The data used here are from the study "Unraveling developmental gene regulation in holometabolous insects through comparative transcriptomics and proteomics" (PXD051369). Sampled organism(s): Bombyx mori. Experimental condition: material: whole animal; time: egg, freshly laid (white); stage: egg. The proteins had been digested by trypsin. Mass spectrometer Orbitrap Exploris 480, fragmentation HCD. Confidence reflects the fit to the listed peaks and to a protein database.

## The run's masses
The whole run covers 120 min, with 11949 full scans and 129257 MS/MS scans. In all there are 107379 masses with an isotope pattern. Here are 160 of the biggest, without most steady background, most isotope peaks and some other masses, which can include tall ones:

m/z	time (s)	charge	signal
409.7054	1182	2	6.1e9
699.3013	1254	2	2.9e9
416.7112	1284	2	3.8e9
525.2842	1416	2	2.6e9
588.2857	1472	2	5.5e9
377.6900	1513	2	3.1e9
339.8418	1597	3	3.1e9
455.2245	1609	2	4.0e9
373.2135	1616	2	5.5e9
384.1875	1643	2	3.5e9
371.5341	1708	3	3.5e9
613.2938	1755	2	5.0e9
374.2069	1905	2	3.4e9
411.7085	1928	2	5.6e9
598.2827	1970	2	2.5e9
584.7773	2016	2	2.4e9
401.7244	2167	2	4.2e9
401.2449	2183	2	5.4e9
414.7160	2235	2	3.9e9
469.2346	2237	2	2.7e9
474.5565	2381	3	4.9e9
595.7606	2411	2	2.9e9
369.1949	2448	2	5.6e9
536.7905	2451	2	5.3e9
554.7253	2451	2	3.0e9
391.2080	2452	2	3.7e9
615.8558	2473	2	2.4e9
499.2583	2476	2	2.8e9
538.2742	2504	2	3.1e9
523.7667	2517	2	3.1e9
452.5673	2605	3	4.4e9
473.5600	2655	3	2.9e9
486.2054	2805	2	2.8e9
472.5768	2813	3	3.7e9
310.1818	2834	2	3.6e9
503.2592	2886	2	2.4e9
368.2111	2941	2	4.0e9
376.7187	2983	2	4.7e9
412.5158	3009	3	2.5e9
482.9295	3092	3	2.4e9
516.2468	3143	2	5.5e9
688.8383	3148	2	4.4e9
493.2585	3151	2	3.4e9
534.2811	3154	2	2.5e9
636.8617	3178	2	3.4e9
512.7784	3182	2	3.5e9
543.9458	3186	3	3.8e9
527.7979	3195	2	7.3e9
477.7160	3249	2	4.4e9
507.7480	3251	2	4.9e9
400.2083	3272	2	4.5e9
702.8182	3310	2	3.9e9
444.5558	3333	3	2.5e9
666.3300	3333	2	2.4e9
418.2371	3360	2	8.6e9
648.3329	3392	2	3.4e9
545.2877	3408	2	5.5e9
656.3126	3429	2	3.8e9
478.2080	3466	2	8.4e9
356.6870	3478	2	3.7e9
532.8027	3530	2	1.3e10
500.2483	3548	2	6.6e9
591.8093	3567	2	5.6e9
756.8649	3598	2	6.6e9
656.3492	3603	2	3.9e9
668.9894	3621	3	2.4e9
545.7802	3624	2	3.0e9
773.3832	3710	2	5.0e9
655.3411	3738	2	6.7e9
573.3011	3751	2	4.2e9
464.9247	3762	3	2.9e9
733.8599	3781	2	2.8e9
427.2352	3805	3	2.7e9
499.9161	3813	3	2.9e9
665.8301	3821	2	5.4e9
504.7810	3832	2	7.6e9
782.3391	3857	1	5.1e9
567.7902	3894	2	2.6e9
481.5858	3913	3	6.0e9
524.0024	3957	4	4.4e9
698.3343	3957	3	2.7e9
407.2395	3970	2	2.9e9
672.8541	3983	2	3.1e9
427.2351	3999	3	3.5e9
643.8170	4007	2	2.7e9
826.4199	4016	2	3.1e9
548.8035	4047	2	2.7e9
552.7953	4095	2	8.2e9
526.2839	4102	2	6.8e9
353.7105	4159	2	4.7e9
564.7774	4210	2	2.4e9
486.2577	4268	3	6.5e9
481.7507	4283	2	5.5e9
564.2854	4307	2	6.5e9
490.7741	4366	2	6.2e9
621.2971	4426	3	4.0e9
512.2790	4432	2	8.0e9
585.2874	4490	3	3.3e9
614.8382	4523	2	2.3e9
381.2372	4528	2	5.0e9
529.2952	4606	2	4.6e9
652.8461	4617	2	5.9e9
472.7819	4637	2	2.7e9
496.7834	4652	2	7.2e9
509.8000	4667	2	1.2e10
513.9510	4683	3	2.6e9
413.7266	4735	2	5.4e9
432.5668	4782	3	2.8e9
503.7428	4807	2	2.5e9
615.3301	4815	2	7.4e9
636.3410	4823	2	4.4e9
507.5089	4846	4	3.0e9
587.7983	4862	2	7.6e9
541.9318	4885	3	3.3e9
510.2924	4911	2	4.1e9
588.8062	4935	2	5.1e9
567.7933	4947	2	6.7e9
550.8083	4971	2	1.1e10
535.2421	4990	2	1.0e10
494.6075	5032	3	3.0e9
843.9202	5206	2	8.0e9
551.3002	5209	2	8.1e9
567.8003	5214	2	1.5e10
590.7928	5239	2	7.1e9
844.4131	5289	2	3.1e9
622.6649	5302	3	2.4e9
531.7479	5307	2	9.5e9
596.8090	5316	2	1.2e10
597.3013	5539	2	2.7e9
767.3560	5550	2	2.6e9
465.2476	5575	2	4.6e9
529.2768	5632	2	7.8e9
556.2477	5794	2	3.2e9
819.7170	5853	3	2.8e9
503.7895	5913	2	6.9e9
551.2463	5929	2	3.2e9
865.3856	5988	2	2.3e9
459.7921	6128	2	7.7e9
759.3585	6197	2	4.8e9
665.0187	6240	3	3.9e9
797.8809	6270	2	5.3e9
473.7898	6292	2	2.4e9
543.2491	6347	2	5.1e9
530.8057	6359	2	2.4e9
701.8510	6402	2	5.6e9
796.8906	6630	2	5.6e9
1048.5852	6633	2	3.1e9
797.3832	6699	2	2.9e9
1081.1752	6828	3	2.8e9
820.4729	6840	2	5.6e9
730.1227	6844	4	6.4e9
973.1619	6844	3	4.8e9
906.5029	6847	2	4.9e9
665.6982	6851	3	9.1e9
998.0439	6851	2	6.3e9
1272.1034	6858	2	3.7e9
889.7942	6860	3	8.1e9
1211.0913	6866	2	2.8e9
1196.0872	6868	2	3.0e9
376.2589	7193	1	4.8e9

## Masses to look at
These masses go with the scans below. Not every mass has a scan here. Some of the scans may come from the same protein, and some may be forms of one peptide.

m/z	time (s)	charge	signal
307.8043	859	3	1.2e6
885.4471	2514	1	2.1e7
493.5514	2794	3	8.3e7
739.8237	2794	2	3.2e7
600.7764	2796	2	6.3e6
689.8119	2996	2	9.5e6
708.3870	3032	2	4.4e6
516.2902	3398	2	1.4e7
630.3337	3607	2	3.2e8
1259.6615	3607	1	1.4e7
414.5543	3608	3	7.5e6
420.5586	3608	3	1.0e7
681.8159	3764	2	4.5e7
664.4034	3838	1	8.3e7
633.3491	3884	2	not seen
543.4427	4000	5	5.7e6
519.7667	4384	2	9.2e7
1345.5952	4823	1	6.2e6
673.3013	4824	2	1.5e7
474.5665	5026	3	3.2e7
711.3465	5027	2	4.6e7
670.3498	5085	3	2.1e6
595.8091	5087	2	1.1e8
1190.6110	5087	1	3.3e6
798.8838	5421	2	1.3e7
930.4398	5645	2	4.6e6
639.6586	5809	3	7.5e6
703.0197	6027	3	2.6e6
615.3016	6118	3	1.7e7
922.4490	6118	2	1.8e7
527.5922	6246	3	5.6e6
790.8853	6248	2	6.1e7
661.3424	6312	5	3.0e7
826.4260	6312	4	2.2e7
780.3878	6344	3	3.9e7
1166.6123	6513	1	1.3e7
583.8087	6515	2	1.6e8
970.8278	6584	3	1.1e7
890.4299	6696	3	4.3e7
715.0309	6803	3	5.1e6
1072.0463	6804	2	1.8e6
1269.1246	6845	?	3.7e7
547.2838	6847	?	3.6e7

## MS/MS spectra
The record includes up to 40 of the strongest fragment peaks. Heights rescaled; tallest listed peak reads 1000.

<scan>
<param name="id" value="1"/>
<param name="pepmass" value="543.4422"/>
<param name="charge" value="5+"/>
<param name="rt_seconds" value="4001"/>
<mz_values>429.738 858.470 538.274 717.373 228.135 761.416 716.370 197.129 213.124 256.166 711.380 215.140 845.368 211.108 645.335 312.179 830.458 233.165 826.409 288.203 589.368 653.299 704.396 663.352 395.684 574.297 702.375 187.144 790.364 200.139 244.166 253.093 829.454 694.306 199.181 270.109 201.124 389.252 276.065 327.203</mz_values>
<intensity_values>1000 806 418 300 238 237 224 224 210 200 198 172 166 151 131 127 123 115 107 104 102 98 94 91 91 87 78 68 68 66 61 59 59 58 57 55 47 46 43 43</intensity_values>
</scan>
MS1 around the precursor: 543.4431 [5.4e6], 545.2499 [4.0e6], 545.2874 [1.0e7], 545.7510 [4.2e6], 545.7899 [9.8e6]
Matched peaks:
538.274  y4
215.140  a2
312.179  y2
653.299  y5
395.684  y6^2+
790.364  y6
Matches:
- ELYGSIHNN[Deamidated]GHSFTAYMHDPEHR: 0.50
- ELYGSIHN[Deamidated]NGHSFTAYMHDPEHR: 0.10
- anything else: 0.40

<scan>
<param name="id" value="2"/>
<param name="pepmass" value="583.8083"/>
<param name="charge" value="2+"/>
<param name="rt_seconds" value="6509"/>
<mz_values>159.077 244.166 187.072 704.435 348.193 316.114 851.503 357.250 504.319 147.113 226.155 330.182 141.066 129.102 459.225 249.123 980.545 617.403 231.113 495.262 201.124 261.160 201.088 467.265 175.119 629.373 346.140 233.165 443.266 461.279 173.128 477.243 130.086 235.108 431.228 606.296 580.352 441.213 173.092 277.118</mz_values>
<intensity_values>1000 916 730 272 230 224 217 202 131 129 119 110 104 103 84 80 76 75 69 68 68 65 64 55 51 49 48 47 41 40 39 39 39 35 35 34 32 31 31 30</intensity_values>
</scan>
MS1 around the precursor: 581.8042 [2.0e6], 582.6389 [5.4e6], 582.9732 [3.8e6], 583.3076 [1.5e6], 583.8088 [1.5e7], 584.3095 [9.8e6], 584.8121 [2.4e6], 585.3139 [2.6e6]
Matched peaks:
159.077  a2
244.166  y2
187.072  b2
704.435  y6
348.193  internal FSL
316.114  b3
851.503  y7
357.250  y3
504.319  y4
147.113  y1
226.155  y2-H2O
330.182  internal FSL-H2O
129.102  y1-H2O
249.123  internal EF-CO
980.545  y8
617.403  y5
495.262  internal FSLF
201.124  internal SL
261.160  internal LF
201.088  internal AE
233.165  internal LF-CO
461.279  internal SLFL
173.128  internal SL-CO
130.086  y1-NH3
235.108  internal FS
173.092  internal AE-CO
277.118  internal EF
Matches:
- DAEFSLFLPK: 0.99

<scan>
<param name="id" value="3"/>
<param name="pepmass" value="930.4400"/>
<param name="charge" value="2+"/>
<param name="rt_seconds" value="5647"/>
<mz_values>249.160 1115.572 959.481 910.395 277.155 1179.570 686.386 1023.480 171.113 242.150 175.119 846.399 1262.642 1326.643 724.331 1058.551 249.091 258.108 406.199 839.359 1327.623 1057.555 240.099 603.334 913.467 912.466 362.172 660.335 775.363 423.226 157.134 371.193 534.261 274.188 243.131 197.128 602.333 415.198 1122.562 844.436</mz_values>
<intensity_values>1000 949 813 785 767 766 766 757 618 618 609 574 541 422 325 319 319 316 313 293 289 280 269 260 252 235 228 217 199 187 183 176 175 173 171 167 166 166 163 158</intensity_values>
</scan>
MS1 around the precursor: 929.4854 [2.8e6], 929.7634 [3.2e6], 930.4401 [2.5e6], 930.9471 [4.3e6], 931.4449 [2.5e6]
Matched peaks:
249.160  a2
1115.572  y11-CH4SO
959.481  y9-CH4SO
910.395  y8
277.155  b2
1179.570  y11
1023.480  y9
175.119  y1
846.399  y8-CH4SO
1262.642  y12-CH4SO
1326.643  y12
724.331  y6
1058.551  y10-CH4SO
406.199  b3
839.359  y7
660.335  y6-CH4SO
775.363  y7-CH4SO
371.193  internal LEQ
534.261  b4
Matches:
- YLEQFGVIADEATTM[Oxidation]R: 0.90

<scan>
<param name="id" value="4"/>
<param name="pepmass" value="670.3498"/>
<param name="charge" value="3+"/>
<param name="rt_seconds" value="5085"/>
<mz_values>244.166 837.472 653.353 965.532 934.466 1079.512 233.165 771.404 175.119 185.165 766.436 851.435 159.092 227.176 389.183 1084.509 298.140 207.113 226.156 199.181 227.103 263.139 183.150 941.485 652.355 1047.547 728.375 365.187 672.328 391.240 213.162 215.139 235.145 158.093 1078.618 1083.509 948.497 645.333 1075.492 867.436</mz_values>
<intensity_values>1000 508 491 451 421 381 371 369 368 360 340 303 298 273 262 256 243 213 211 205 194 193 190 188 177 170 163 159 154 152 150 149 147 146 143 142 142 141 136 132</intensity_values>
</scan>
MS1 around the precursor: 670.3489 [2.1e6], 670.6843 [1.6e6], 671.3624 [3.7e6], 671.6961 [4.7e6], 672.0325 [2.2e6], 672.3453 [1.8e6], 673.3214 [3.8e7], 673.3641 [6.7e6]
Matched peaks:
244.166  y2
851.435  y7
159.092  immonium W
226.156  y2-H2O
728.375  b12^2+
391.240  y3
867.436  y14^2+
Matches:
- KFSNWREPIPEAYFPK: 0.90

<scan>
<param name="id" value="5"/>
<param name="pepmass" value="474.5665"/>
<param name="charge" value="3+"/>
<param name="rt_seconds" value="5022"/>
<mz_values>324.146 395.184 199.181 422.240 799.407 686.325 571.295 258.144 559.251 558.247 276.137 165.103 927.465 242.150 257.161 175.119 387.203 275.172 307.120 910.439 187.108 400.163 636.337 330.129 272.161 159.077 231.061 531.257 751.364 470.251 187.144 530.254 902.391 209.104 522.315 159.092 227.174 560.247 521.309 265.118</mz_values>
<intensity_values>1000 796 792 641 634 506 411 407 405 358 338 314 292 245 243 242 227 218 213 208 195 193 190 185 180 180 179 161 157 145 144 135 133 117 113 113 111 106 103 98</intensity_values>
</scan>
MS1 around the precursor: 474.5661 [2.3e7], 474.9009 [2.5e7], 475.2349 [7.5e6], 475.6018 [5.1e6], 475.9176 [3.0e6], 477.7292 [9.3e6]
Matched peaks:
324.146  b2
395.184  b3
422.240  y3
258.144  y2-NH3
558.247  b4
257.161  y2-H2O
275.172  y2
636.337  y5
330.129  internal DDV
751.364  y6
530.254  a4
159.092  immonium W
521.309  y4
Matches:
- WHAYIDDVFQK: 0.99

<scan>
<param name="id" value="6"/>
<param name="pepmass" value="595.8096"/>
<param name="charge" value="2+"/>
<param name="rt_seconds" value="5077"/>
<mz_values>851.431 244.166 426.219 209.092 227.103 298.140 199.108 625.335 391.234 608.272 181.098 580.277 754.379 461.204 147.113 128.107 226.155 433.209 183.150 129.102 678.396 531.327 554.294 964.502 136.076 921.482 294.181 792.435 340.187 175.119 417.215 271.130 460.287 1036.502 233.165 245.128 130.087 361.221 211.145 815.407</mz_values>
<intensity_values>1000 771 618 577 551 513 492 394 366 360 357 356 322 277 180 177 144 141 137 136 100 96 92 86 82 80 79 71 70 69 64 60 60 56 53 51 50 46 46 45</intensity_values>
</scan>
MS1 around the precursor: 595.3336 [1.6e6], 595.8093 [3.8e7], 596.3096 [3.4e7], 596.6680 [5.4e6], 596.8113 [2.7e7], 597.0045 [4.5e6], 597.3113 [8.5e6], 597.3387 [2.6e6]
Against scan 4, the neutral mass is about 818.42 Da lighter. The peaks in common include scan 4's y2, y3 and y7.
Matched peaks:
851.431  y7
244.166  y2
426.219  y7^2+
209.092  b2-H2O
227.103  b2
298.140  internal PEA
199.108  a2
625.335  y5
391.234  y3
608.272  internal PEAYF
754.379  y6
461.204  internal PEAY
147.113  y1
226.155  y2-H2O
183.150  internal PI-CO
129.102  y1-H2O
554.294  y4
136.076  immonium Y
340.187  b3
417.215  y7-H2O^2+
245.128  internal FP
130.087  y1-NH3
211.145  internal PI
Matches:
- EPIPEAYFPK: 0.99

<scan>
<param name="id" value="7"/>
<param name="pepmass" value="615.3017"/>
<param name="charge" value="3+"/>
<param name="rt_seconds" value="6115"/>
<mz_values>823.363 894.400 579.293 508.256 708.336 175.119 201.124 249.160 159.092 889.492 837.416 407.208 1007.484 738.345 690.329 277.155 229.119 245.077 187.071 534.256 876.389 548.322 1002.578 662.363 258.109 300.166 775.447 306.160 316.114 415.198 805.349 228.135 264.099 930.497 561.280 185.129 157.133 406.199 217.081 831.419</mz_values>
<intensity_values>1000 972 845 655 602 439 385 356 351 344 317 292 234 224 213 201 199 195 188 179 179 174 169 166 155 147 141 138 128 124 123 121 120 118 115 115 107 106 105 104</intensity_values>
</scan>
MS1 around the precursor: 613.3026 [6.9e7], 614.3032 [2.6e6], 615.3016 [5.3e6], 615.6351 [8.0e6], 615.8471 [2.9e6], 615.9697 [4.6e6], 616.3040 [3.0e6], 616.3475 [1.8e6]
Against scan 3, this peptide measures about 15.98 Da lighter. The peaks in common include scan 3's b2, b3, b4 and y1. Shifted by that mass: that scan's y6 to 708.336, y7 to 823.363, y8 to 894.400, y9 to 1007.484.
Matched peaks:
823.363  y7
894.400  y8
579.293  y5
508.256  y4
708.336  y6
175.119  y1
249.160  a2
837.416  b7
407.208  y3
1007.484  y9
738.345  b6
690.329  y6-H2O
277.155  b2
245.077  internal DE
187.071  internal AD
534.256  b4
876.389  y8-H2O
258.109  internal EQ
306.160  y2
316.114  internal ADE
805.349  y7-H2O
561.280  y5-H2O
185.129  internal IA
157.133  internal IA-CO
406.199  b3
217.081  internal DE-CO
Matches:
- YLEQFGVIADEATTMR: 0.99
Probable co-eluting peptide: DIINLNPLYR, charge 2, m/z 615.85; its peaks: b2 229.119, y4 548.322, y5 662.363, y6 775.447, y7 889.492, y8 1002.578

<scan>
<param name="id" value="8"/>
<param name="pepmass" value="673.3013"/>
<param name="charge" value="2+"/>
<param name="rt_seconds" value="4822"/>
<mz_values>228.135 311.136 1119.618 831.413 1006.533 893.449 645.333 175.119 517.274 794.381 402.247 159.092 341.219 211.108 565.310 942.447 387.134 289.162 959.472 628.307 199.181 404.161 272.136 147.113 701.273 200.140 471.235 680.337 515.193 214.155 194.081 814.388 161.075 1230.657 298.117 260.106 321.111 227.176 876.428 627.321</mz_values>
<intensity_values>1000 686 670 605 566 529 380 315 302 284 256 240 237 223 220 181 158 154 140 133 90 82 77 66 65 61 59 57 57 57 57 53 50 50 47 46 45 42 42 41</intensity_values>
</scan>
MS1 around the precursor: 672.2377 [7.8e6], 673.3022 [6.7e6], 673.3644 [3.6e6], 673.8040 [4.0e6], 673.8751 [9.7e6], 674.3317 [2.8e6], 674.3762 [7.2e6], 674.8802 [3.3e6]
Matched peaks:
831.413  y6
645.333  y5
175.119  y1
517.274  y4
402.247  y3
159.092  immonium W
942.447  y7-NH3
387.134  b4
289.162  y2
959.472  y7
628.307  y5-NH3
404.161  internal SGMQ
272.136  y2-NH3
701.273  b6
471.235  y7-H2O^2+
515.193  b5
814.388  y6-NH3
627.321  y5-H2O
Matches:
- [Gln->pyro-Glu]-QSGMQWQDLNR: 0.99
Probable co-eluting peptide: VQIIVNDNLYR, charge 2, m/z 673.88; its peaks: b2 228.135, b3 341.219, y4 565.310, y5 680.337, y6 794.381, y7 893.449, y8 1006.533, y9 1119.618

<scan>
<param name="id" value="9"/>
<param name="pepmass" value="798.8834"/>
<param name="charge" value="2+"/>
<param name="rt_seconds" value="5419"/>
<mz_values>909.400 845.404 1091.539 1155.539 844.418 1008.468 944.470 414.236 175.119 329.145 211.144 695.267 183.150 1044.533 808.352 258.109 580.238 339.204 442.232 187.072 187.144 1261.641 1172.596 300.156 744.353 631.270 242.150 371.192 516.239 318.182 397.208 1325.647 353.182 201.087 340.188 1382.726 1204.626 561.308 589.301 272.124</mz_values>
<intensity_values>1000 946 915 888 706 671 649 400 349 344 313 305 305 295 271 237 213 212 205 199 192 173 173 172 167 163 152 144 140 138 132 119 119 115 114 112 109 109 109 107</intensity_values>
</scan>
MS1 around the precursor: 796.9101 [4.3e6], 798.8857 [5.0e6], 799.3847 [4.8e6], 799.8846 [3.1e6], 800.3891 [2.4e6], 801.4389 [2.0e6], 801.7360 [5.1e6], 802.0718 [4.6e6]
Matched peaks:
909.400  y7
845.404  y7-CH4SO
1091.539  y9-CH4SO
1155.539  y9
1008.468  y8
944.470  y8-CH4SO
414.236  a5
175.119  y1
329.145  b4
695.267  y5
808.352  y6
258.109  internal AEG
580.238  y4
442.232  b5
1261.641  y11-CH4SO
300.156  internal EGL
744.353  y6-CH4SO
631.270  y5-CH4SO
371.192  internal AEGL
516.239  y4-CH4SO
318.182  internal GLF
1325.647  y11
1204.626  y10-CH4SO
561.308  a6
589.301  b6
272.124  b3
Matches:
- AAEGLFVTIDEM[Oxidation]ER: 0.99

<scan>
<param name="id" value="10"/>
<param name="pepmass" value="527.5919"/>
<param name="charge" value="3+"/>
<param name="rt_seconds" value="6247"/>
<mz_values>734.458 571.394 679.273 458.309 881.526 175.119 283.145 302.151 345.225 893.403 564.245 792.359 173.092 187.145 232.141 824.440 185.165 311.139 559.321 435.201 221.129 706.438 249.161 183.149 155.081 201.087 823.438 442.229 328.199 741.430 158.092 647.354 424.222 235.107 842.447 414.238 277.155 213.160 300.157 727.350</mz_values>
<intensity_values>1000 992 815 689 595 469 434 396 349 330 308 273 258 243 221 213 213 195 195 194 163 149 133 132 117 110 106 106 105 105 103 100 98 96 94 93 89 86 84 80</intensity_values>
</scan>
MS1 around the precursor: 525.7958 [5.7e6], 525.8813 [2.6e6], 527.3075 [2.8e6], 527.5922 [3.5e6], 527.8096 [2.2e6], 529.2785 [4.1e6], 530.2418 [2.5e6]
Against scan 9, the neutral mass is about 16.00 Da lighter. Shared peaks include scan 9's b5 and y1. Moved by the same mass: scan 9's y4 to 564.245, y5 to 679.273, y6 to 792.359, y7 to 893.403.
Matched peaks:
679.273  y5
175.119  y1
893.403  y7
564.245  y4
792.359  y6
311.139  b4-H2O
435.201  y3
442.229  b5
158.092  y1-NH3
424.222  b5-H2O
300.157  internal EGL
Matches:
- AAEGLFVTIDEMER: 0.99
Probable co-eluting peptide: ATFYLLLGR, charge 2, m/z 527.31; its peaks: b2 173.092, y2 232.141, y3 345.225, y4 458.309, y5 571.394, y6 734.458, y7 881.526

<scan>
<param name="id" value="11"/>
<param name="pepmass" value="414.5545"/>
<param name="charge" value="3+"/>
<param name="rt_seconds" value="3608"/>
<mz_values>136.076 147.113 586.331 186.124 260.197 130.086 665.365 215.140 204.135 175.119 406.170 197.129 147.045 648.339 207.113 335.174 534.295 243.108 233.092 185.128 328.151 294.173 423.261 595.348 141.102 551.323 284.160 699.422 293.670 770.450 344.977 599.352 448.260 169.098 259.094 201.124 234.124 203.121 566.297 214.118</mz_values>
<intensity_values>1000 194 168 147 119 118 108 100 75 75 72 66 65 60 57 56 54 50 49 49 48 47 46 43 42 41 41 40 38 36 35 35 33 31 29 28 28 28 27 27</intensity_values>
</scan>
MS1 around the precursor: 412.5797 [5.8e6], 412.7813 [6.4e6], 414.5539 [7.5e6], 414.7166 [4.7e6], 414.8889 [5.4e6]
Matched peaks:
586.331  y6
186.124  a2
175.119  y1
699.422  y7
293.670  y6^2+
770.450  y8
214.118  b2
Matches:
- NVEEAIAT[Dehydrated]GTVR: 0.20
- NVEEAIATGT[Dehydrated]VR: 0.20
- YNQIRC[Carbamidomethyl]FIK: 0.05
- anything else: 0.55

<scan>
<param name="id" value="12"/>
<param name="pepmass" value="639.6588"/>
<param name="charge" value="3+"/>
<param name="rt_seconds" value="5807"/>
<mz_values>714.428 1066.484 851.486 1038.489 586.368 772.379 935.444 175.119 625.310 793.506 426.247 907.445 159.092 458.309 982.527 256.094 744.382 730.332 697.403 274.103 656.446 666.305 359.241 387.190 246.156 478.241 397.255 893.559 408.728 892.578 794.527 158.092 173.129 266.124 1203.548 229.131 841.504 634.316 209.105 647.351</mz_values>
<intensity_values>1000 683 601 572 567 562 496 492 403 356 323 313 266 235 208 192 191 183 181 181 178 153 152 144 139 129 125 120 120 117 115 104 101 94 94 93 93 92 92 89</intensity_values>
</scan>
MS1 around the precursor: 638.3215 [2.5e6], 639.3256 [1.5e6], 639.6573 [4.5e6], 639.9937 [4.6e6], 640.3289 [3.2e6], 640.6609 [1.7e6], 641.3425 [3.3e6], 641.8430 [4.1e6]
Matched peaks:
714.428  y6
1066.484  b8
851.486  y7
1038.489  a8
586.368  y5
772.379  b6
935.444  b7
175.119  y1
625.310  b5
426.247  y7^2+
907.445  a7
458.309  y4
982.527  y8
744.382  a6
730.332  b11^2+
697.403  y6-NH3
666.305  b10^2+
359.241  y3
246.156  y2
478.241  b4
158.092  y1-NH3
266.124  internal HQ
1203.548  b9
229.131  y2-NH3
Matches:
- RGELFFYMHQQVIAR with a sodium ion in place of a proton (+21.982 Da) (unlocalised): 0.90

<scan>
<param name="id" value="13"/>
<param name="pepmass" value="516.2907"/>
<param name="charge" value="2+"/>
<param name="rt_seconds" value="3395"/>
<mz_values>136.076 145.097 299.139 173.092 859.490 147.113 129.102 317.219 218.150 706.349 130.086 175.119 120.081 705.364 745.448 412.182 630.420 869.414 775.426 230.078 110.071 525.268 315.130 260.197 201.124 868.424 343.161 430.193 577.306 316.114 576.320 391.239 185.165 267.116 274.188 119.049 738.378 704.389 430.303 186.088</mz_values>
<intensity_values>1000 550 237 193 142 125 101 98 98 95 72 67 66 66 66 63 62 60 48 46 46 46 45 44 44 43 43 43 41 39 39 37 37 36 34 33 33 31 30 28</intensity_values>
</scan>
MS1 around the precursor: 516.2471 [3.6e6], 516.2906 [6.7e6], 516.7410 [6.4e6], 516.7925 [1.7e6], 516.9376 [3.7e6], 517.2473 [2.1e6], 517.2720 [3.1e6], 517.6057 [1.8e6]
Matched peaks:
145.097  a2
173.092  b2
859.490  y8
147.113  y1
129.102  y1-H2O
317.219  y3
218.150  y2
130.086  y1-NH3
745.448  y7
630.420  y6
201.124  y2-NH3
343.161  internal NDL
430.193  internal NDLS
430.303  y4
Matches:
- TANDLSIVAK: 0.99

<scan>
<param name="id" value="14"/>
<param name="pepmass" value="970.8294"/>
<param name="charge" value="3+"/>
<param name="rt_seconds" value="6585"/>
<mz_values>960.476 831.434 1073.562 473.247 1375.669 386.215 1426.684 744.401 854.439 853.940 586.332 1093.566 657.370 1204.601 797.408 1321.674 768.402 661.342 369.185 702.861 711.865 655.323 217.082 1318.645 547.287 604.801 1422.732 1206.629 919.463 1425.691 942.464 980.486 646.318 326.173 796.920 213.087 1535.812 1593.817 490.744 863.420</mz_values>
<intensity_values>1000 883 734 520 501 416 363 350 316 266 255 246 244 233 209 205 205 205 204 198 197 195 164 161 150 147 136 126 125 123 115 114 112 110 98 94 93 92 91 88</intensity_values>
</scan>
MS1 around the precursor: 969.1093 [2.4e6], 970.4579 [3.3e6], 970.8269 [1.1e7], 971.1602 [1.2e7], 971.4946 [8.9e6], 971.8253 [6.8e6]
Matched peaks:
960.476  y9
831.434  y8
1073.562  y10
473.247  y4
1375.669  y13
386.215  y3
744.401  y7
854.439  b16^2+ isotope
853.940  b16^2+
586.332  y5
1093.566  b10
657.370  y6
1204.601  y11
1321.674  b12
768.402  b7
661.342  b12^2+
369.185  y3-NH3
702.861  b13-H2O^2+
711.865  b13^2+
217.082  internal DT
1318.645  y12
547.287  b10^2+
1422.732  b13
919.463  b17^2+
942.464  y9-H2O
326.173  b3
796.920  b15^2+
213.087  internal PN[Deamidated]
1535.812  b14
Matches:
- LPN[Deamidated]GQTRPLDIDTLGNMLESSALSPNR: 0.95

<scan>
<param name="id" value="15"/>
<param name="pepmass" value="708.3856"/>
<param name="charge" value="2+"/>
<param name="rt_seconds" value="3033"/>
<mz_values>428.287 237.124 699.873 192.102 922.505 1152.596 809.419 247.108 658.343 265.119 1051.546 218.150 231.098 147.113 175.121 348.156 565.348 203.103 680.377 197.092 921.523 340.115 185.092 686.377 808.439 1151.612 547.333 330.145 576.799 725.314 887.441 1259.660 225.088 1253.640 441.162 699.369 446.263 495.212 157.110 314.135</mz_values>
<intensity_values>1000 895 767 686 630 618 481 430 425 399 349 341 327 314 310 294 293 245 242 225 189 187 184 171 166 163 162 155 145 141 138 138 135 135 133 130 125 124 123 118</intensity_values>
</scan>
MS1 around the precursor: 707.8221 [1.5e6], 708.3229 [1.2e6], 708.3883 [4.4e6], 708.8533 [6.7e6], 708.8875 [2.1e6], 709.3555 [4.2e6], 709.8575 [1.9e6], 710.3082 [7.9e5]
Matched peaks:
699.873  precursor-NH3^2+
175.121  y1
1259.660  y12
699.369  precursor-H2O^2+
Matches:
- RNVEEAIATGTVR: 0.60
- anything else: 0.40
Probable co-eluting peptide: YTTELENHPLAK, charge 2, m/z 708.36; its peaks: y1 147.113, y2 218.150, b2 265.119, y4 428.287, b4 495.212, y5 565.348, y10 1151.612

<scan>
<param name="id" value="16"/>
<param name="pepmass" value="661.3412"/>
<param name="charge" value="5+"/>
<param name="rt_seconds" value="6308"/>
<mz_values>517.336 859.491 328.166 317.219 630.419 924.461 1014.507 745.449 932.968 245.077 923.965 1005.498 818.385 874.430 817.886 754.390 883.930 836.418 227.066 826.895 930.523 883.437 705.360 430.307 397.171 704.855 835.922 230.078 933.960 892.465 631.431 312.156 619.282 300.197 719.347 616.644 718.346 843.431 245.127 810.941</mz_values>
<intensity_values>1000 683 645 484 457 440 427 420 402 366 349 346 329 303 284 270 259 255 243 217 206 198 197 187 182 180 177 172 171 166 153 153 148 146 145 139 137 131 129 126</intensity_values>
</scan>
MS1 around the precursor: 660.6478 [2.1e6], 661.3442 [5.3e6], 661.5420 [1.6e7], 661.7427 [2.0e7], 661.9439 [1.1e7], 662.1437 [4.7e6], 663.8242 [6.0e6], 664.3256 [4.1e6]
Against scan 13, the neutral mass is about 2271.10 Da heavier. Recurring here: scan 13's y3, y4, y6, y7 and y8.
Matched peaks:
517.336  y5
859.491  y8
317.219  y3
630.419  y6
924.461  b15-NH3^2+
1014.507  b16^2+
745.449  y7
932.968  b15^2+
245.077  b2
923.965  b15-H2O^2+
1005.498  b16-H2O^2+
818.385  b13-NH3^2+
874.430  b8-H2O
817.886  b13-H2O^2+
227.066  b2-H2O
826.895  b13^2+
930.523  y9
883.437  b14^2+
430.307  y4
397.171  b4-H2O
230.078  internal ND
892.465  b8
300.197  y3-NH3
245.127  internal PF
Matches:
- EDIGINLHHYHWHLVYPFTANDLSIVAK: 0.90

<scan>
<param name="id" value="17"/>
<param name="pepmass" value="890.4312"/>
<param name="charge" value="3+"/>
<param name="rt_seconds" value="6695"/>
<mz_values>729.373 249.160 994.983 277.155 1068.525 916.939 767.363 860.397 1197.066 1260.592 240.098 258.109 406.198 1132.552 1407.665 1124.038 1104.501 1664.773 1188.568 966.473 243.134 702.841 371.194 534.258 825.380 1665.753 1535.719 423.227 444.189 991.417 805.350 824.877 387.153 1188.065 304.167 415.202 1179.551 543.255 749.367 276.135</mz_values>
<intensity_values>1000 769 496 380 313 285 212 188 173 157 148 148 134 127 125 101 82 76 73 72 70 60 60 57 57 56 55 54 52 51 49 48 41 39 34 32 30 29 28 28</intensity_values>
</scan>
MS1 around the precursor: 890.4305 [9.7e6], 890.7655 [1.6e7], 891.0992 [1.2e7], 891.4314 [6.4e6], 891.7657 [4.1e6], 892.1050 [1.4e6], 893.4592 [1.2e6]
Compared with scan 7, the neutral mass is about 825.39 Da heavier. Recurring here: scan 7's b2, b3 and b4.
Matched peaks:
729.373  y5
249.160  a2
994.983  y17^2+
277.155  b2
1068.525  y18^2+
916.939  y15^2+
767.363  y12^2+
860.397  y14^2+
1197.066  y20^2+
240.098  internal EQ-H2O
258.109  internal EQ
406.198  b3
1132.552  y19^2+
1124.038  y19-NH3^2+
1188.568  y20-H2O^2+ isotope
966.473  y16^2+
243.134  internal LE
702.841  y11^2+
371.194  internal LEQ
534.258  b4
825.380  y13^2+ isotope
824.877  y13^2+
387.153  internal ADEA
1188.065  y20-H2O^2+
304.167  internal FGV
276.135  internal QF
Matches:
- YLEQFGVIADEATTMRDPFFYR: 0.99

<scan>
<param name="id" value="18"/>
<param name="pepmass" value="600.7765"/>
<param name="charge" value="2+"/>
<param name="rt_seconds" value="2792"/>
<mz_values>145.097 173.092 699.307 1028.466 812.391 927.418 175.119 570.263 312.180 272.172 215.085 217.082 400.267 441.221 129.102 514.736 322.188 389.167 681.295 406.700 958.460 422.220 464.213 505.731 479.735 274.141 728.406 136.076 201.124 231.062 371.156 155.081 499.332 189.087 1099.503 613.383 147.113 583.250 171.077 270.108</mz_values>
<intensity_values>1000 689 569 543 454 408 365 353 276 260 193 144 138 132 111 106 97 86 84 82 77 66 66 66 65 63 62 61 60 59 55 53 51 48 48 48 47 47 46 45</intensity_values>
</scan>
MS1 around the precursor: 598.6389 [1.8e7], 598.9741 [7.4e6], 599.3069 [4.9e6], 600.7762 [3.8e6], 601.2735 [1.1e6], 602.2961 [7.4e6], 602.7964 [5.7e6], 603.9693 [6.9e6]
Matched peaks:
145.097  a2
173.092  b2
699.307  y5
1028.466  y8
812.391  y6
927.418  y7
175.119  y1
570.263  y4
312.180  y2
217.082  internal TD
441.221  y3
514.736  y8^2+
389.167  b4
681.295  y5-H2O
406.700  y6^2+
464.213  y7^2+
505.731  y8-H2O^2+
274.141  b3
371.156  b4-H2O
155.081  b2-H2O
189.087  internal TD-CO
1099.503  y9
Matches:
- TATDLEEEHR: 0.99

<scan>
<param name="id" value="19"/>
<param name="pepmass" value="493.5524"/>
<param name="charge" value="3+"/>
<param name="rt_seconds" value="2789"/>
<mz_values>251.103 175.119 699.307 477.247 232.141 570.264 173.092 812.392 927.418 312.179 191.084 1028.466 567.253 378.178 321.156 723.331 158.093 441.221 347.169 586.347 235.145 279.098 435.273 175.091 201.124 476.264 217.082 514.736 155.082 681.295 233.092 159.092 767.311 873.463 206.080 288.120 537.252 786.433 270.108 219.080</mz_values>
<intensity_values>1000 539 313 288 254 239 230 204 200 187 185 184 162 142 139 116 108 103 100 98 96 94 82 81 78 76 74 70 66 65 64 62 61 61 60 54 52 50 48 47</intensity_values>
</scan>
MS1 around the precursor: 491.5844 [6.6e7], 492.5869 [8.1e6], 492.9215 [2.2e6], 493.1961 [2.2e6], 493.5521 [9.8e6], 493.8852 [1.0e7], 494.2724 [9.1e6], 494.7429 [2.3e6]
Relative to scan 18, this peptide measures about 278.10 Da heavier. The two peak together, so the shorter may have broken off the longer in the ion source. Recurring here: that scan's y2, y3, y4, y5, y6, y7, y8 and y8^2+.
Matched peaks:
251.103  a2
175.119  y1
699.307  y5
570.264  y4
173.092  internal TA
812.392  y6
927.418  y7
312.179  y2
1028.466  y8
158.093  y1-NH3
441.221  y3
279.098  b2
217.082  internal TD
514.736  y8^2+
155.082  internal TA-H2O
681.295  y5-H2O
288.120  internal ATD
270.108  internal ATD-H2O
Matches:
- DYTATDLEEEHR: 0.99

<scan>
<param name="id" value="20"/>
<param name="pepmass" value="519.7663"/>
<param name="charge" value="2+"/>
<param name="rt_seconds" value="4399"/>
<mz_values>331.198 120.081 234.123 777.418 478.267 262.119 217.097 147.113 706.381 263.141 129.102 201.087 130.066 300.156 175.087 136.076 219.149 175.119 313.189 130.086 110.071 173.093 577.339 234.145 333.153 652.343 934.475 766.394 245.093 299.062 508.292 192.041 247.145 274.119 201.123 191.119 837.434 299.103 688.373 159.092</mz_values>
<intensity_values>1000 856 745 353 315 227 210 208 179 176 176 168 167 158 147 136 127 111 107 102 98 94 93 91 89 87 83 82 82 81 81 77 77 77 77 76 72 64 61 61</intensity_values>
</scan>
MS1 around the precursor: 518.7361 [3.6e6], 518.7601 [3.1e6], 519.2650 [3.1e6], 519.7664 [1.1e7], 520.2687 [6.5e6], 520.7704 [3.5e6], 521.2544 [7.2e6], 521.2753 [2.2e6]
Matched peaks:
331.198  y3
120.081  immonium F
234.123  a2
777.418  y7
478.267  y4
262.119  b2
147.113  y1
706.381  y6
129.102  y1-H2O
201.087  internal AE
300.156  internal AEV
219.149  internal VF-CO
313.189  y3-H2O
130.086  y1-NH3
173.093  internal AE-CO
577.339  y5
234.145  y2
333.153  b3
245.093  b2-NH3
247.145  internal VF
688.373  y6-H2O
Matches:
- NFAEVFPSK: 0.99

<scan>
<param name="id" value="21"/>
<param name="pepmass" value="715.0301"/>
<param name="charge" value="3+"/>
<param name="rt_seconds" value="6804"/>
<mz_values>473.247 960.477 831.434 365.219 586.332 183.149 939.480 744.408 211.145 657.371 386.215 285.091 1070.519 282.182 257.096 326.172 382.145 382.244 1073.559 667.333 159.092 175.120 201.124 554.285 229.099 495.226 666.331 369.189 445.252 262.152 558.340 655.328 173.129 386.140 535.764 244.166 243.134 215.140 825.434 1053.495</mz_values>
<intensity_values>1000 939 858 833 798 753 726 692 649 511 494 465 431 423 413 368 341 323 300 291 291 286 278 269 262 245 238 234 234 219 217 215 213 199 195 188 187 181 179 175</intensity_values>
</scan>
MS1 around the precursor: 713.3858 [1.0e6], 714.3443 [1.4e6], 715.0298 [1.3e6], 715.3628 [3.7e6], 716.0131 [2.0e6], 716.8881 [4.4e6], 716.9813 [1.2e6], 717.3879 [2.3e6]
Relative to scan 14, this peptide measures about 767.40 Da lighter. Recurring here: scan 14's y3, y4, y5, y6, y7, y8, y9 and y10. Moved by the same mass: scan 14's b10 to 326.172 (b3 here), b12 to 554.285 (b5 here), b13 to 655.328 (b6 here).
Matched peaks:
473.247  y4
960.477  y9
831.434  y8
586.332  y5
183.149  a2
939.480  b9
744.408  y7
211.145  b2
657.371  y6
386.215  y3
1070.519  b10
326.172  b3
1073.559  y10
175.120  y1
201.124  internal LS
554.285  b5
369.189  y3-NH3
655.328  b6
173.129  internal LS-CO
243.134  internal LE
215.140  internal TL
825.434  b8
1053.495  b10-NH3
Matches:
- PLDIDTLGNMLESSALSPNR: 0.99

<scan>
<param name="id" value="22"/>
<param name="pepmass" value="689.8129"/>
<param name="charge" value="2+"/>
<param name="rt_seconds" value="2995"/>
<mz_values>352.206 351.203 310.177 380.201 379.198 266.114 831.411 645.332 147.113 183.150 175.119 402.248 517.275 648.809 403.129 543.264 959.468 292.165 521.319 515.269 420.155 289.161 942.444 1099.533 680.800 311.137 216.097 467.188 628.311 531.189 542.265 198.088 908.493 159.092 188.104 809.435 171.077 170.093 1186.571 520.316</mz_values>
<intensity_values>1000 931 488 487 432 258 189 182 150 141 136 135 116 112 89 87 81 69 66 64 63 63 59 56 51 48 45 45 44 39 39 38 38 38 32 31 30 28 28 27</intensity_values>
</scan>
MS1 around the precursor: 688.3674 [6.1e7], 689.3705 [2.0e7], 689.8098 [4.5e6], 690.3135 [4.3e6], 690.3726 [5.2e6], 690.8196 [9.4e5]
Compared with scan 8, this peptide measures about 33.02 Da heavier. The peaks in common include scan 8's y1, y2, y3, y4, y5, y6 and y7. Moved by the same mass: that scan's b4 to 420.155.
Matched peaks:
831.411  y6
645.332  y5
175.119  y1
402.248  y3
517.275  y4
403.129  b4-NH3
959.468  y7
420.155  b4
289.161  y2
942.444  y7-NH3
1099.533  y9-CH4SO
680.800  precursor-H2O^2+
216.097  b2
628.311  y5-NH3
531.189  b5-NH3
198.088  b2-H2O
159.092  immonium W
188.104  a2
Matches:
- QSGM[Oxidation]QWQDLNR: 0.99

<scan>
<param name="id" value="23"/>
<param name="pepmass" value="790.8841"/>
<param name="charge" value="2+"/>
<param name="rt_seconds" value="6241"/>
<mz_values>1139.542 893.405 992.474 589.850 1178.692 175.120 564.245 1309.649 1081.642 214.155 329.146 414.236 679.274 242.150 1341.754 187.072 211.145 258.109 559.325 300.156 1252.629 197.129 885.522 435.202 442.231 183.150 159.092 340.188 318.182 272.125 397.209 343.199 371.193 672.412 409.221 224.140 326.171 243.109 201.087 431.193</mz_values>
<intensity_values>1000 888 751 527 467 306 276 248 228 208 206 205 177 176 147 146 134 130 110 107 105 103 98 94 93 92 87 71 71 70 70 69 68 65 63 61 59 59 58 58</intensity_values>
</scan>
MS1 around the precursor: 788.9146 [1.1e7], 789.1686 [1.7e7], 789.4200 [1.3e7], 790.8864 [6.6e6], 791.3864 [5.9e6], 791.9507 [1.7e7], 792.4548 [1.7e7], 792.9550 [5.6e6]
Same neutral mass as scan 10, in a different charge state and at about the same time. Shared peaks include that scan's b5, y1, y3, y4, y5 and y7.
Matched peaks:
1139.542  y9
893.405  y7
992.474  y8
175.120  y1
564.245  y4
1309.649  y11
329.146  b4
414.236  a5
679.274  y5
187.072  internal EG
258.109  internal AEG
300.156  internal EGL
1252.629  y10
435.202  y3
442.231  b5
318.182  internal GLF
272.125  b3
371.193  internal AEGL
201.087  internal AE
Matches:
- AAEGLFVTIDEMER: 0.99

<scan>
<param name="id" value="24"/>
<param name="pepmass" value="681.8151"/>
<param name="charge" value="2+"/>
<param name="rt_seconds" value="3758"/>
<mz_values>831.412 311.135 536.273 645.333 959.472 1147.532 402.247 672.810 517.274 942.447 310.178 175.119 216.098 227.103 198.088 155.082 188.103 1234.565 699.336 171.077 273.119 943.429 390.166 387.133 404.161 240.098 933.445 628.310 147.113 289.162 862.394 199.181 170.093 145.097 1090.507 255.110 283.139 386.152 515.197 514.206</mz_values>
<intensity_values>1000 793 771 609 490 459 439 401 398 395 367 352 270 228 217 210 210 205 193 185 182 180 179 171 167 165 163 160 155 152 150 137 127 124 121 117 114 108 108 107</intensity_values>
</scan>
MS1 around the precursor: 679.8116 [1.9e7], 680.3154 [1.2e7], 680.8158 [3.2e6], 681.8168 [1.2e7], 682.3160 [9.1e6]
Against scan 22, this peptide measures about 16.00 Da lighter. Shared peaks include that scan's b2, y1, y2, y3, y4, y5, y6 and y7. Shifted by that mass: that scan's b4 to 404.161.
Matched peaks:
831.412  y6
645.333  y5
959.472  y7
1147.532  y9
402.247  y3
672.810  precursor-H2O^2+
517.274  y4
942.447  y7-NH3
175.119  y1
216.098  b2
198.088  b2-H2O
188.103  a2
1234.565  y10
273.119  b3
387.133  b4-NH3
404.161  b4
628.310  y5-NH3
289.162  y2
1090.507  y8
255.110  b3-H2O
386.152  b4-H2O
515.197  b5-NH3
514.206  b5-H2O
Matches:
- QSGMQWQDLNR: 0.99

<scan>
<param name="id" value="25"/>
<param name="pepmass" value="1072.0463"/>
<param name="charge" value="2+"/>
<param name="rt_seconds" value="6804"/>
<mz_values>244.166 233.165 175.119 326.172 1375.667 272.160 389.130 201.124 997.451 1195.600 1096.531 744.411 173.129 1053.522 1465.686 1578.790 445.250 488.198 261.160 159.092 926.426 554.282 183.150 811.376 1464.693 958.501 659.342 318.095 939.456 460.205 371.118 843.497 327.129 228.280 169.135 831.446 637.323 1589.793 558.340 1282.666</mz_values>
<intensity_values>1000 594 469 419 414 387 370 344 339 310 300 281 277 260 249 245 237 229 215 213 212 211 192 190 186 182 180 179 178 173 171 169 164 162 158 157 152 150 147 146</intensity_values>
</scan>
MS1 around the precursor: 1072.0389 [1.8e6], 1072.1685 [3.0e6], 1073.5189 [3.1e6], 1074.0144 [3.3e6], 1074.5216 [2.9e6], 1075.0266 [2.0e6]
Same neutral mass as scan 21, at another charge and at about the same time. Recurring here: scan 21's b3, b5, y1, y7 and y8.
Matched peaks:
175.119  y1
326.172  b3
1375.667  y13
272.160  internal TLG
744.411  y7
554.282  b5
183.150  a2
831.446  y8
637.323  b6-H2O
1589.793  y15
Matches:
- PLDIDTLGNMLESSALSPNR: 0.80
- anything else: 0.20

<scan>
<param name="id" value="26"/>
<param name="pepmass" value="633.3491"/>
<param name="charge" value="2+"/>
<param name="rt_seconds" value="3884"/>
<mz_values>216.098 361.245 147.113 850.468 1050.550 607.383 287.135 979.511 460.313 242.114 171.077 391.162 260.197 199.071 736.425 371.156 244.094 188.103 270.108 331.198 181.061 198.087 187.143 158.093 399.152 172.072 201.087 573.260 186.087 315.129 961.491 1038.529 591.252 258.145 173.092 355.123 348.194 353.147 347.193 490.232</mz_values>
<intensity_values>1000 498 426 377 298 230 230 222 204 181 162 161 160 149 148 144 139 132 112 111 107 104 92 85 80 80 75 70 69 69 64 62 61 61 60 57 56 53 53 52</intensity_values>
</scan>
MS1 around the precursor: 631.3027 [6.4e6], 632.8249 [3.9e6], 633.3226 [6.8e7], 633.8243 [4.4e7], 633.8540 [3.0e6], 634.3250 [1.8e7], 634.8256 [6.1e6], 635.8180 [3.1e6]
Matched peaks:
147.113  y1
331.198  y3
1038.529  y9
Matches:
- VKNFAEVFPSK: 0.90
Probable co-eluting peptide: TNAENEFVTIK, charge 2, m/z 633.32; its peaks: b2 216.098, y2 260.197, b3 287.135, y3 361.245, y4 460.313, y5 607.383, y6 736.425, y7 850.468, y8 979.511, y9 1050.550

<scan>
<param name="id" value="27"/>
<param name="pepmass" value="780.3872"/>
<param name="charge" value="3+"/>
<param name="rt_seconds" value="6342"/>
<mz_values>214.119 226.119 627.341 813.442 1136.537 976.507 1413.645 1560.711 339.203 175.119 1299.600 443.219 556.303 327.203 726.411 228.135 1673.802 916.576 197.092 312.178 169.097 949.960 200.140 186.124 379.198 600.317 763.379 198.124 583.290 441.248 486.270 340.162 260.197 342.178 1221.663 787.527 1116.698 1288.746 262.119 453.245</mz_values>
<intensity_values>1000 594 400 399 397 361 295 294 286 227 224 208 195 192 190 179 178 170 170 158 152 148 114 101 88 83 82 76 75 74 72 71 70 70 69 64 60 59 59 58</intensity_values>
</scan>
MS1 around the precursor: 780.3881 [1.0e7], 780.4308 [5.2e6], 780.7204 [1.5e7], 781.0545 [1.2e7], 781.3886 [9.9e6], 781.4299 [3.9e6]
Matched peaks:
214.119  b2
226.119  internal PQ
627.341  y5
813.442  y7
1136.537  y9
976.507  y8
1413.645  y11
1560.711  y12
339.203  internal PQL
175.119  y1
1299.600  y10
443.219  y3
556.303  y4
327.203  b3
726.411  y6
228.135  internal NL
1673.802  y13
197.092  b2-NH3
312.178  y2
949.960  y15^2+
200.140  internal NL-CO
186.124  a2
600.317  internal PQLFN
763.379  internal PQLFNY
198.124  internal PQ-CO
441.248  b4
486.270  internal PQLF
340.162  internal NPQ
342.178  internal NLN
262.119  internal FN
453.245  internal LNPQ
Matches:
- VNLNPQLFNYC[Carbamidomethyl]YSVALMHR: 0.99

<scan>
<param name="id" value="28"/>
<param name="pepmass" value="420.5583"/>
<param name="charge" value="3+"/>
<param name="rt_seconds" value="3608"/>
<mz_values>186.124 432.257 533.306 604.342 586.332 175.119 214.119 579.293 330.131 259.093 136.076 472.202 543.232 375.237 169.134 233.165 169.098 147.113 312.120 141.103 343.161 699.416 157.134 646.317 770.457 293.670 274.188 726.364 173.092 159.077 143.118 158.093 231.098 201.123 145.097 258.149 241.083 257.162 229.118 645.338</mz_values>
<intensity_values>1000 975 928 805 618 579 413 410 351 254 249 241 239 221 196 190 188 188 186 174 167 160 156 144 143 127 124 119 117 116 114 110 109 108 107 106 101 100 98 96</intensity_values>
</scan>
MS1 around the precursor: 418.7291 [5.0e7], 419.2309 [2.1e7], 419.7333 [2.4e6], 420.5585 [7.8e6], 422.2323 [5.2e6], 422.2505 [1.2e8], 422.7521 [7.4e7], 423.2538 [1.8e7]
Matched peaks:
186.124  a2
432.257  y4
533.306  y5
604.342  y6
586.332  y6-H2O
175.119  y1
214.119  b2
330.131  internal EEA
259.093  internal EE
472.202  b4
375.237  y3
312.120  internal EEA-H2O
343.161  b3
699.416  y7-H2O
770.457  y8-H2O
293.670  y6-H2O^2+
274.188  y2
173.092  internal AT
159.077  internal TG
158.093  y1-NH3
231.098  internal EE-CO
201.123  internal TV
145.097  internal AT-CO
258.149  y5-H2O^2+
241.083  internal EE-H2O
257.162  y2-NH3
229.118  internal VE
Matches:
- NVEEAIATGTVR: 0.99

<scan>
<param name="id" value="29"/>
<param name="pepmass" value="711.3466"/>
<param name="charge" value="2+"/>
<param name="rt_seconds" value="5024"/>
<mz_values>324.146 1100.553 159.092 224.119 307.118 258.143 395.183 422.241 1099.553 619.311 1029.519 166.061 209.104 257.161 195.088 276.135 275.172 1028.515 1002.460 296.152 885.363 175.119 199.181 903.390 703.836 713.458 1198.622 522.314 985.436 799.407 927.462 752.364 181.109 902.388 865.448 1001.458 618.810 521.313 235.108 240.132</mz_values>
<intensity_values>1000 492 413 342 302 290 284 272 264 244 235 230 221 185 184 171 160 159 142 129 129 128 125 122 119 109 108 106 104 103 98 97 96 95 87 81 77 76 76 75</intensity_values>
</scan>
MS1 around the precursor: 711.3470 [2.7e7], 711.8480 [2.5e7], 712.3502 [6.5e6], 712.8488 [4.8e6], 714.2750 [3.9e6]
The same neutral mass as scan 5, at another charge and at about the same time. Shared peaks include that scan's b2, b3, y2, y3 and y4.
Matched peaks:
324.146  b2
159.092  immonium W
258.143  y2-NH3
395.183  b3
422.241  y3
619.311  y5-NH3
257.161  y2-H2O
275.172  y2
296.152  a2
521.313  y4
Matches:
- WHAYIDDVFQK: 0.99

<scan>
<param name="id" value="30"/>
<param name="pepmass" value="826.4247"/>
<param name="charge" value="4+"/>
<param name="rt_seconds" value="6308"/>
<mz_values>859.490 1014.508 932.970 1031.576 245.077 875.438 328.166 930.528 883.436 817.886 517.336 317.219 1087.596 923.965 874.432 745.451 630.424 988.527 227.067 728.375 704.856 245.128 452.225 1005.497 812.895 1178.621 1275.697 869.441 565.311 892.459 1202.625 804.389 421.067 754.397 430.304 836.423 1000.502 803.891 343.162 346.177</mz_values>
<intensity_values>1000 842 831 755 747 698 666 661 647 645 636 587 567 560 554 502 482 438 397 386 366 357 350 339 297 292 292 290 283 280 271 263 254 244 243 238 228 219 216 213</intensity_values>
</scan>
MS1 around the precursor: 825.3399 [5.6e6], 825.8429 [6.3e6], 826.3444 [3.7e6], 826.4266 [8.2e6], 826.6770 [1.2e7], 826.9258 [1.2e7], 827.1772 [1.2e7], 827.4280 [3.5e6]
The same neutral mass as scan 16, at another charge and at about the same time. Shared peaks include that scan's b16^2+, y3, y4, y5, y6, y7, y8 and y9.
Matched peaks:
859.490  y8
1014.508  b16^2+
932.970  b15^2+
1031.576  y10
245.077  b2
328.166  internal PFT-H2O
930.528  y9
883.436  b14^2+
817.886  b13-H2O^2+
517.336  y5
317.219  y3
923.965  b15-H2O^2+
745.451  y7
630.424  y6
227.067  b2-H2O
245.128  internal PF
1005.497  b16-H2O^2+
1275.697  y12
892.459  b8
430.304  y4
343.162  internal NDL
346.177  internal PFT
Matches:
- EDIGINLHHYHWHLVYPFTANDLSIVAK: 0.99

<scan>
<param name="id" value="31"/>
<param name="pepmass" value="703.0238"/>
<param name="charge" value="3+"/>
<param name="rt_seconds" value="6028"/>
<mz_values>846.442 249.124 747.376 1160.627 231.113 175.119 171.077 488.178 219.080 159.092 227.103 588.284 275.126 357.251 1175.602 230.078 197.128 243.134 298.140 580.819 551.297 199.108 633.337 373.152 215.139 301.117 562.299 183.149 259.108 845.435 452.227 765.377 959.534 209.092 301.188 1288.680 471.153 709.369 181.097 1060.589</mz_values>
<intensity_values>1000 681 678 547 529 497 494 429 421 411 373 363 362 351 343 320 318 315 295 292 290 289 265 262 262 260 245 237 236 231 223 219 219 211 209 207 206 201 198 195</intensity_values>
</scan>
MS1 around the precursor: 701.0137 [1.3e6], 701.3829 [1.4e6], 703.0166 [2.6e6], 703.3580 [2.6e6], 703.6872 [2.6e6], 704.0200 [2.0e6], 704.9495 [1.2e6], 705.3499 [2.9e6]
Matched peaks:
1160.627  y10
175.119  y1
227.103  b2
298.140  internal PEA
580.819  y10^2+
199.108  a2
765.377  y7
209.092  b2-H2O
Matches:
- EPIPEAYFPK[Carbamidomethyl]LDSLTSSR: 0.35
- anything else: 0.65

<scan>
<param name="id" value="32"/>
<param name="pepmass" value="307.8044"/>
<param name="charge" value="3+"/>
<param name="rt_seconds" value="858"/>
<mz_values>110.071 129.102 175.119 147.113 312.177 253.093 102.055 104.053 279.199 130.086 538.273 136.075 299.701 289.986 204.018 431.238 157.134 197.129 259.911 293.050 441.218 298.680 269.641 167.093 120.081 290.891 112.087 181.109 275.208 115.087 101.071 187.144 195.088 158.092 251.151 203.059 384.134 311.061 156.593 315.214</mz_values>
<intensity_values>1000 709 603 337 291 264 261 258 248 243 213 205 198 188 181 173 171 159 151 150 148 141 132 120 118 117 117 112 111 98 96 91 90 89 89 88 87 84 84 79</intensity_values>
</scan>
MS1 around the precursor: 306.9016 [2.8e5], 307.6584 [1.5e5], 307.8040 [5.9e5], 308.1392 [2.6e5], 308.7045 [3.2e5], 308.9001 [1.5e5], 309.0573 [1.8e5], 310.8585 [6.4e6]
Matched peaks:
110.071  immonium H
175.119  y1
312.177  y2
102.055  immonium E
104.053  immonium M
538.273  y4
441.218  y3
269.641  y4^2+
112.087  immonium R-NH3
158.092  y1-NH3
384.134  b3
156.593  y2^2+
Matches:
- MHDPEHR: 0.90

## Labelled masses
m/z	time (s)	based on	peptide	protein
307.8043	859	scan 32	MHDPEHR	Phenoloxidase subunit 2 (Q27452)
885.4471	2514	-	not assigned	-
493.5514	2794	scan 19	DYTATDLEEEHR	Phenoloxidase subunit 2 (Q27452)
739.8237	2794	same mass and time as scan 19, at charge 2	DYTATDLEEEHR	Phenoloxidase subunit 2 (Q27452)
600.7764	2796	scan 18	TATDLEEEHR	Phenoloxidase subunit 2 (Q27452)
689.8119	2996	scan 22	QSGM[Oxidation]QWQDLNR	Phenoloxidase subunit 2 (Q27452)
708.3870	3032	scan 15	RNVEEAIATGTVR (uncertain)	Phenoloxidase subunit 2 (Q27452), if the peptide is right
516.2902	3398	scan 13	TANDLSIVAK	Phenoloxidase subunit 2 (Q27452)
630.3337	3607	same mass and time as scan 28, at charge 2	NVEEAIATGTVR	Phenoloxidase subunit 2 (Q27452)
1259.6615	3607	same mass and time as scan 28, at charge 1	NVEEAIATGTVR	Phenoloxidase subunit 2 (Q27452)
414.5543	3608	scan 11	NVEEAIAT[Dehydrated]GTVR (only a guess)	Phenoloxidase subunit 2 (Q27452), if the peptide is right
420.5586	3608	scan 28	NVEEAIATGTVR	Phenoloxidase subunit 2 (Q27452)
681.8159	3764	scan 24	QSGMQWQDLNR	Phenoloxidase subunit 2 (Q27452)
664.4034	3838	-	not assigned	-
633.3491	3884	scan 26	VKNFAEVFPSK	Phenoloxidase subunit 2 (Q27452)
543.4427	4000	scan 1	ELYGSIHNN[Deamidated]GHSFTAYMHDPEHR (only a guess)	Phenoloxidase subunit 2 (Q27452), if the peptide is right
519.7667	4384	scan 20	NFAEVFPSK	Phenoloxidase subunit 2 (Q27452)
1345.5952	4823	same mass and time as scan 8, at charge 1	[Gln->pyro-Glu]-QSGMQWQDLNR	Phenoloxidase subunit 2 (Q27452)
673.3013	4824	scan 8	[Gln->pyro-Glu]-QSGMQWQDLNR	Phenoloxidase subunit 2 (Q27452)
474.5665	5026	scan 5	WHAYIDDVFQK	Phenoloxidase subunit 2 (Q27452)
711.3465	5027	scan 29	WHAYIDDVFQK	Phenoloxidase subunit 2 (Q27452)
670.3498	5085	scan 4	KFSNWREPIPEAYFPK	Phenoloxidase subunit 2 (Q27452)
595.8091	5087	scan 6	EPIPEAYFPK	Phenoloxidase subunit 2 (Q27452)
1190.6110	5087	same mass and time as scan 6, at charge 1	EPIPEAYFPK	Phenoloxidase subunit 2 (Q27452)
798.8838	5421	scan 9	AAEGLFVTIDEM[Oxidation]ER	Phenoloxidase subunit 2 (Q27452)
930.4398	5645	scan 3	YLEQFGVIADEATTM[Oxidation]R	Phenoloxidase subunit 2 (Q27452)
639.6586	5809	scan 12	RGELFFYMHQQVIAR + a sodium ion in place of a proton (+21.982 Da) (site open)	Phenoloxidase subunit 2 (Q27452)
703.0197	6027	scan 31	EPIPEAYFPK[Carbamidomethyl]LDSLTSSR (only a guess)	Phenoloxidase subunit 2 (Q27452), if the peptide is right
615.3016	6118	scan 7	YLEQFGVIADEATTMR	Phenoloxidase subunit 2 (Q27452)
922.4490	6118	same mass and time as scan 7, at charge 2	YLEQFGVIADEATTMR	Phenoloxidase subunit 2 (Q27452)
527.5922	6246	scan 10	AAEGLFVTIDEMER	Phenoloxidase subunit 2 (Q27452)
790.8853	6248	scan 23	AAEGLFVTIDEMER	Phenoloxidase subunit 2 (Q27452)
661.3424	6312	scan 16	EDIGINLHHYHWHLVYPFTANDLSIVAK	Phenoloxidase subunit 2 (Q27452)
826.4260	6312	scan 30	EDIGINLHHYHWHLVYPFTANDLSIVAK	Phenoloxidase subunit 2 (Q27452)
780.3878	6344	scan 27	VNLNPQLFNYC[Carbamidomethyl]YSVALMHR	Phenoloxidase subunit 2 (Q27452)
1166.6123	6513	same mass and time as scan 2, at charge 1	DAEFSLFLPK	Phenoloxidase subunit 2 (Q27452)
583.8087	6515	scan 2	DAEFSLFLPK	Phenoloxidase subunit 2 (Q27452)
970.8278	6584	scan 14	LPN[Deamidated]GQTRPLDIDTLGNMLESSALSPNR	Phenoloxidase subunit 2 (Q27452)
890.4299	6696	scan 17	YLEQFGVIADEATTMRDPFFYR	Phenoloxidase subunit 2 (Q27452)
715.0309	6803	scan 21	PLDIDTLGNMLESSALSPNR	Phenoloxidase subunit 2 (Q27452)
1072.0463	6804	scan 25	PLDIDTLGNMLESSALSPNR (uncertain)	Phenoloxidase subunit 2 (Q27452), if the peptide is right
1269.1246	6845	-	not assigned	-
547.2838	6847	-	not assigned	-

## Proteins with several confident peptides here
- Scans 2, 3, 4, 5, 6, 7, 8, 9, 10, 12, 13, 14, 16, 17, 18, 19, 20, 21, 22, 23, 24, 26, 27, 28, 29, 30 and 32: 20 peptides of Phenoloxidase subunit 2 (Q27452). These scans cover residues 80-89, 121-139, 147-157, 188-199, 205-232, 235-249, 264-279, 293-317, 321-359 and 376-415 of its 693 residues. Scans 1, 11, 15, 25 and 31 may belong here too.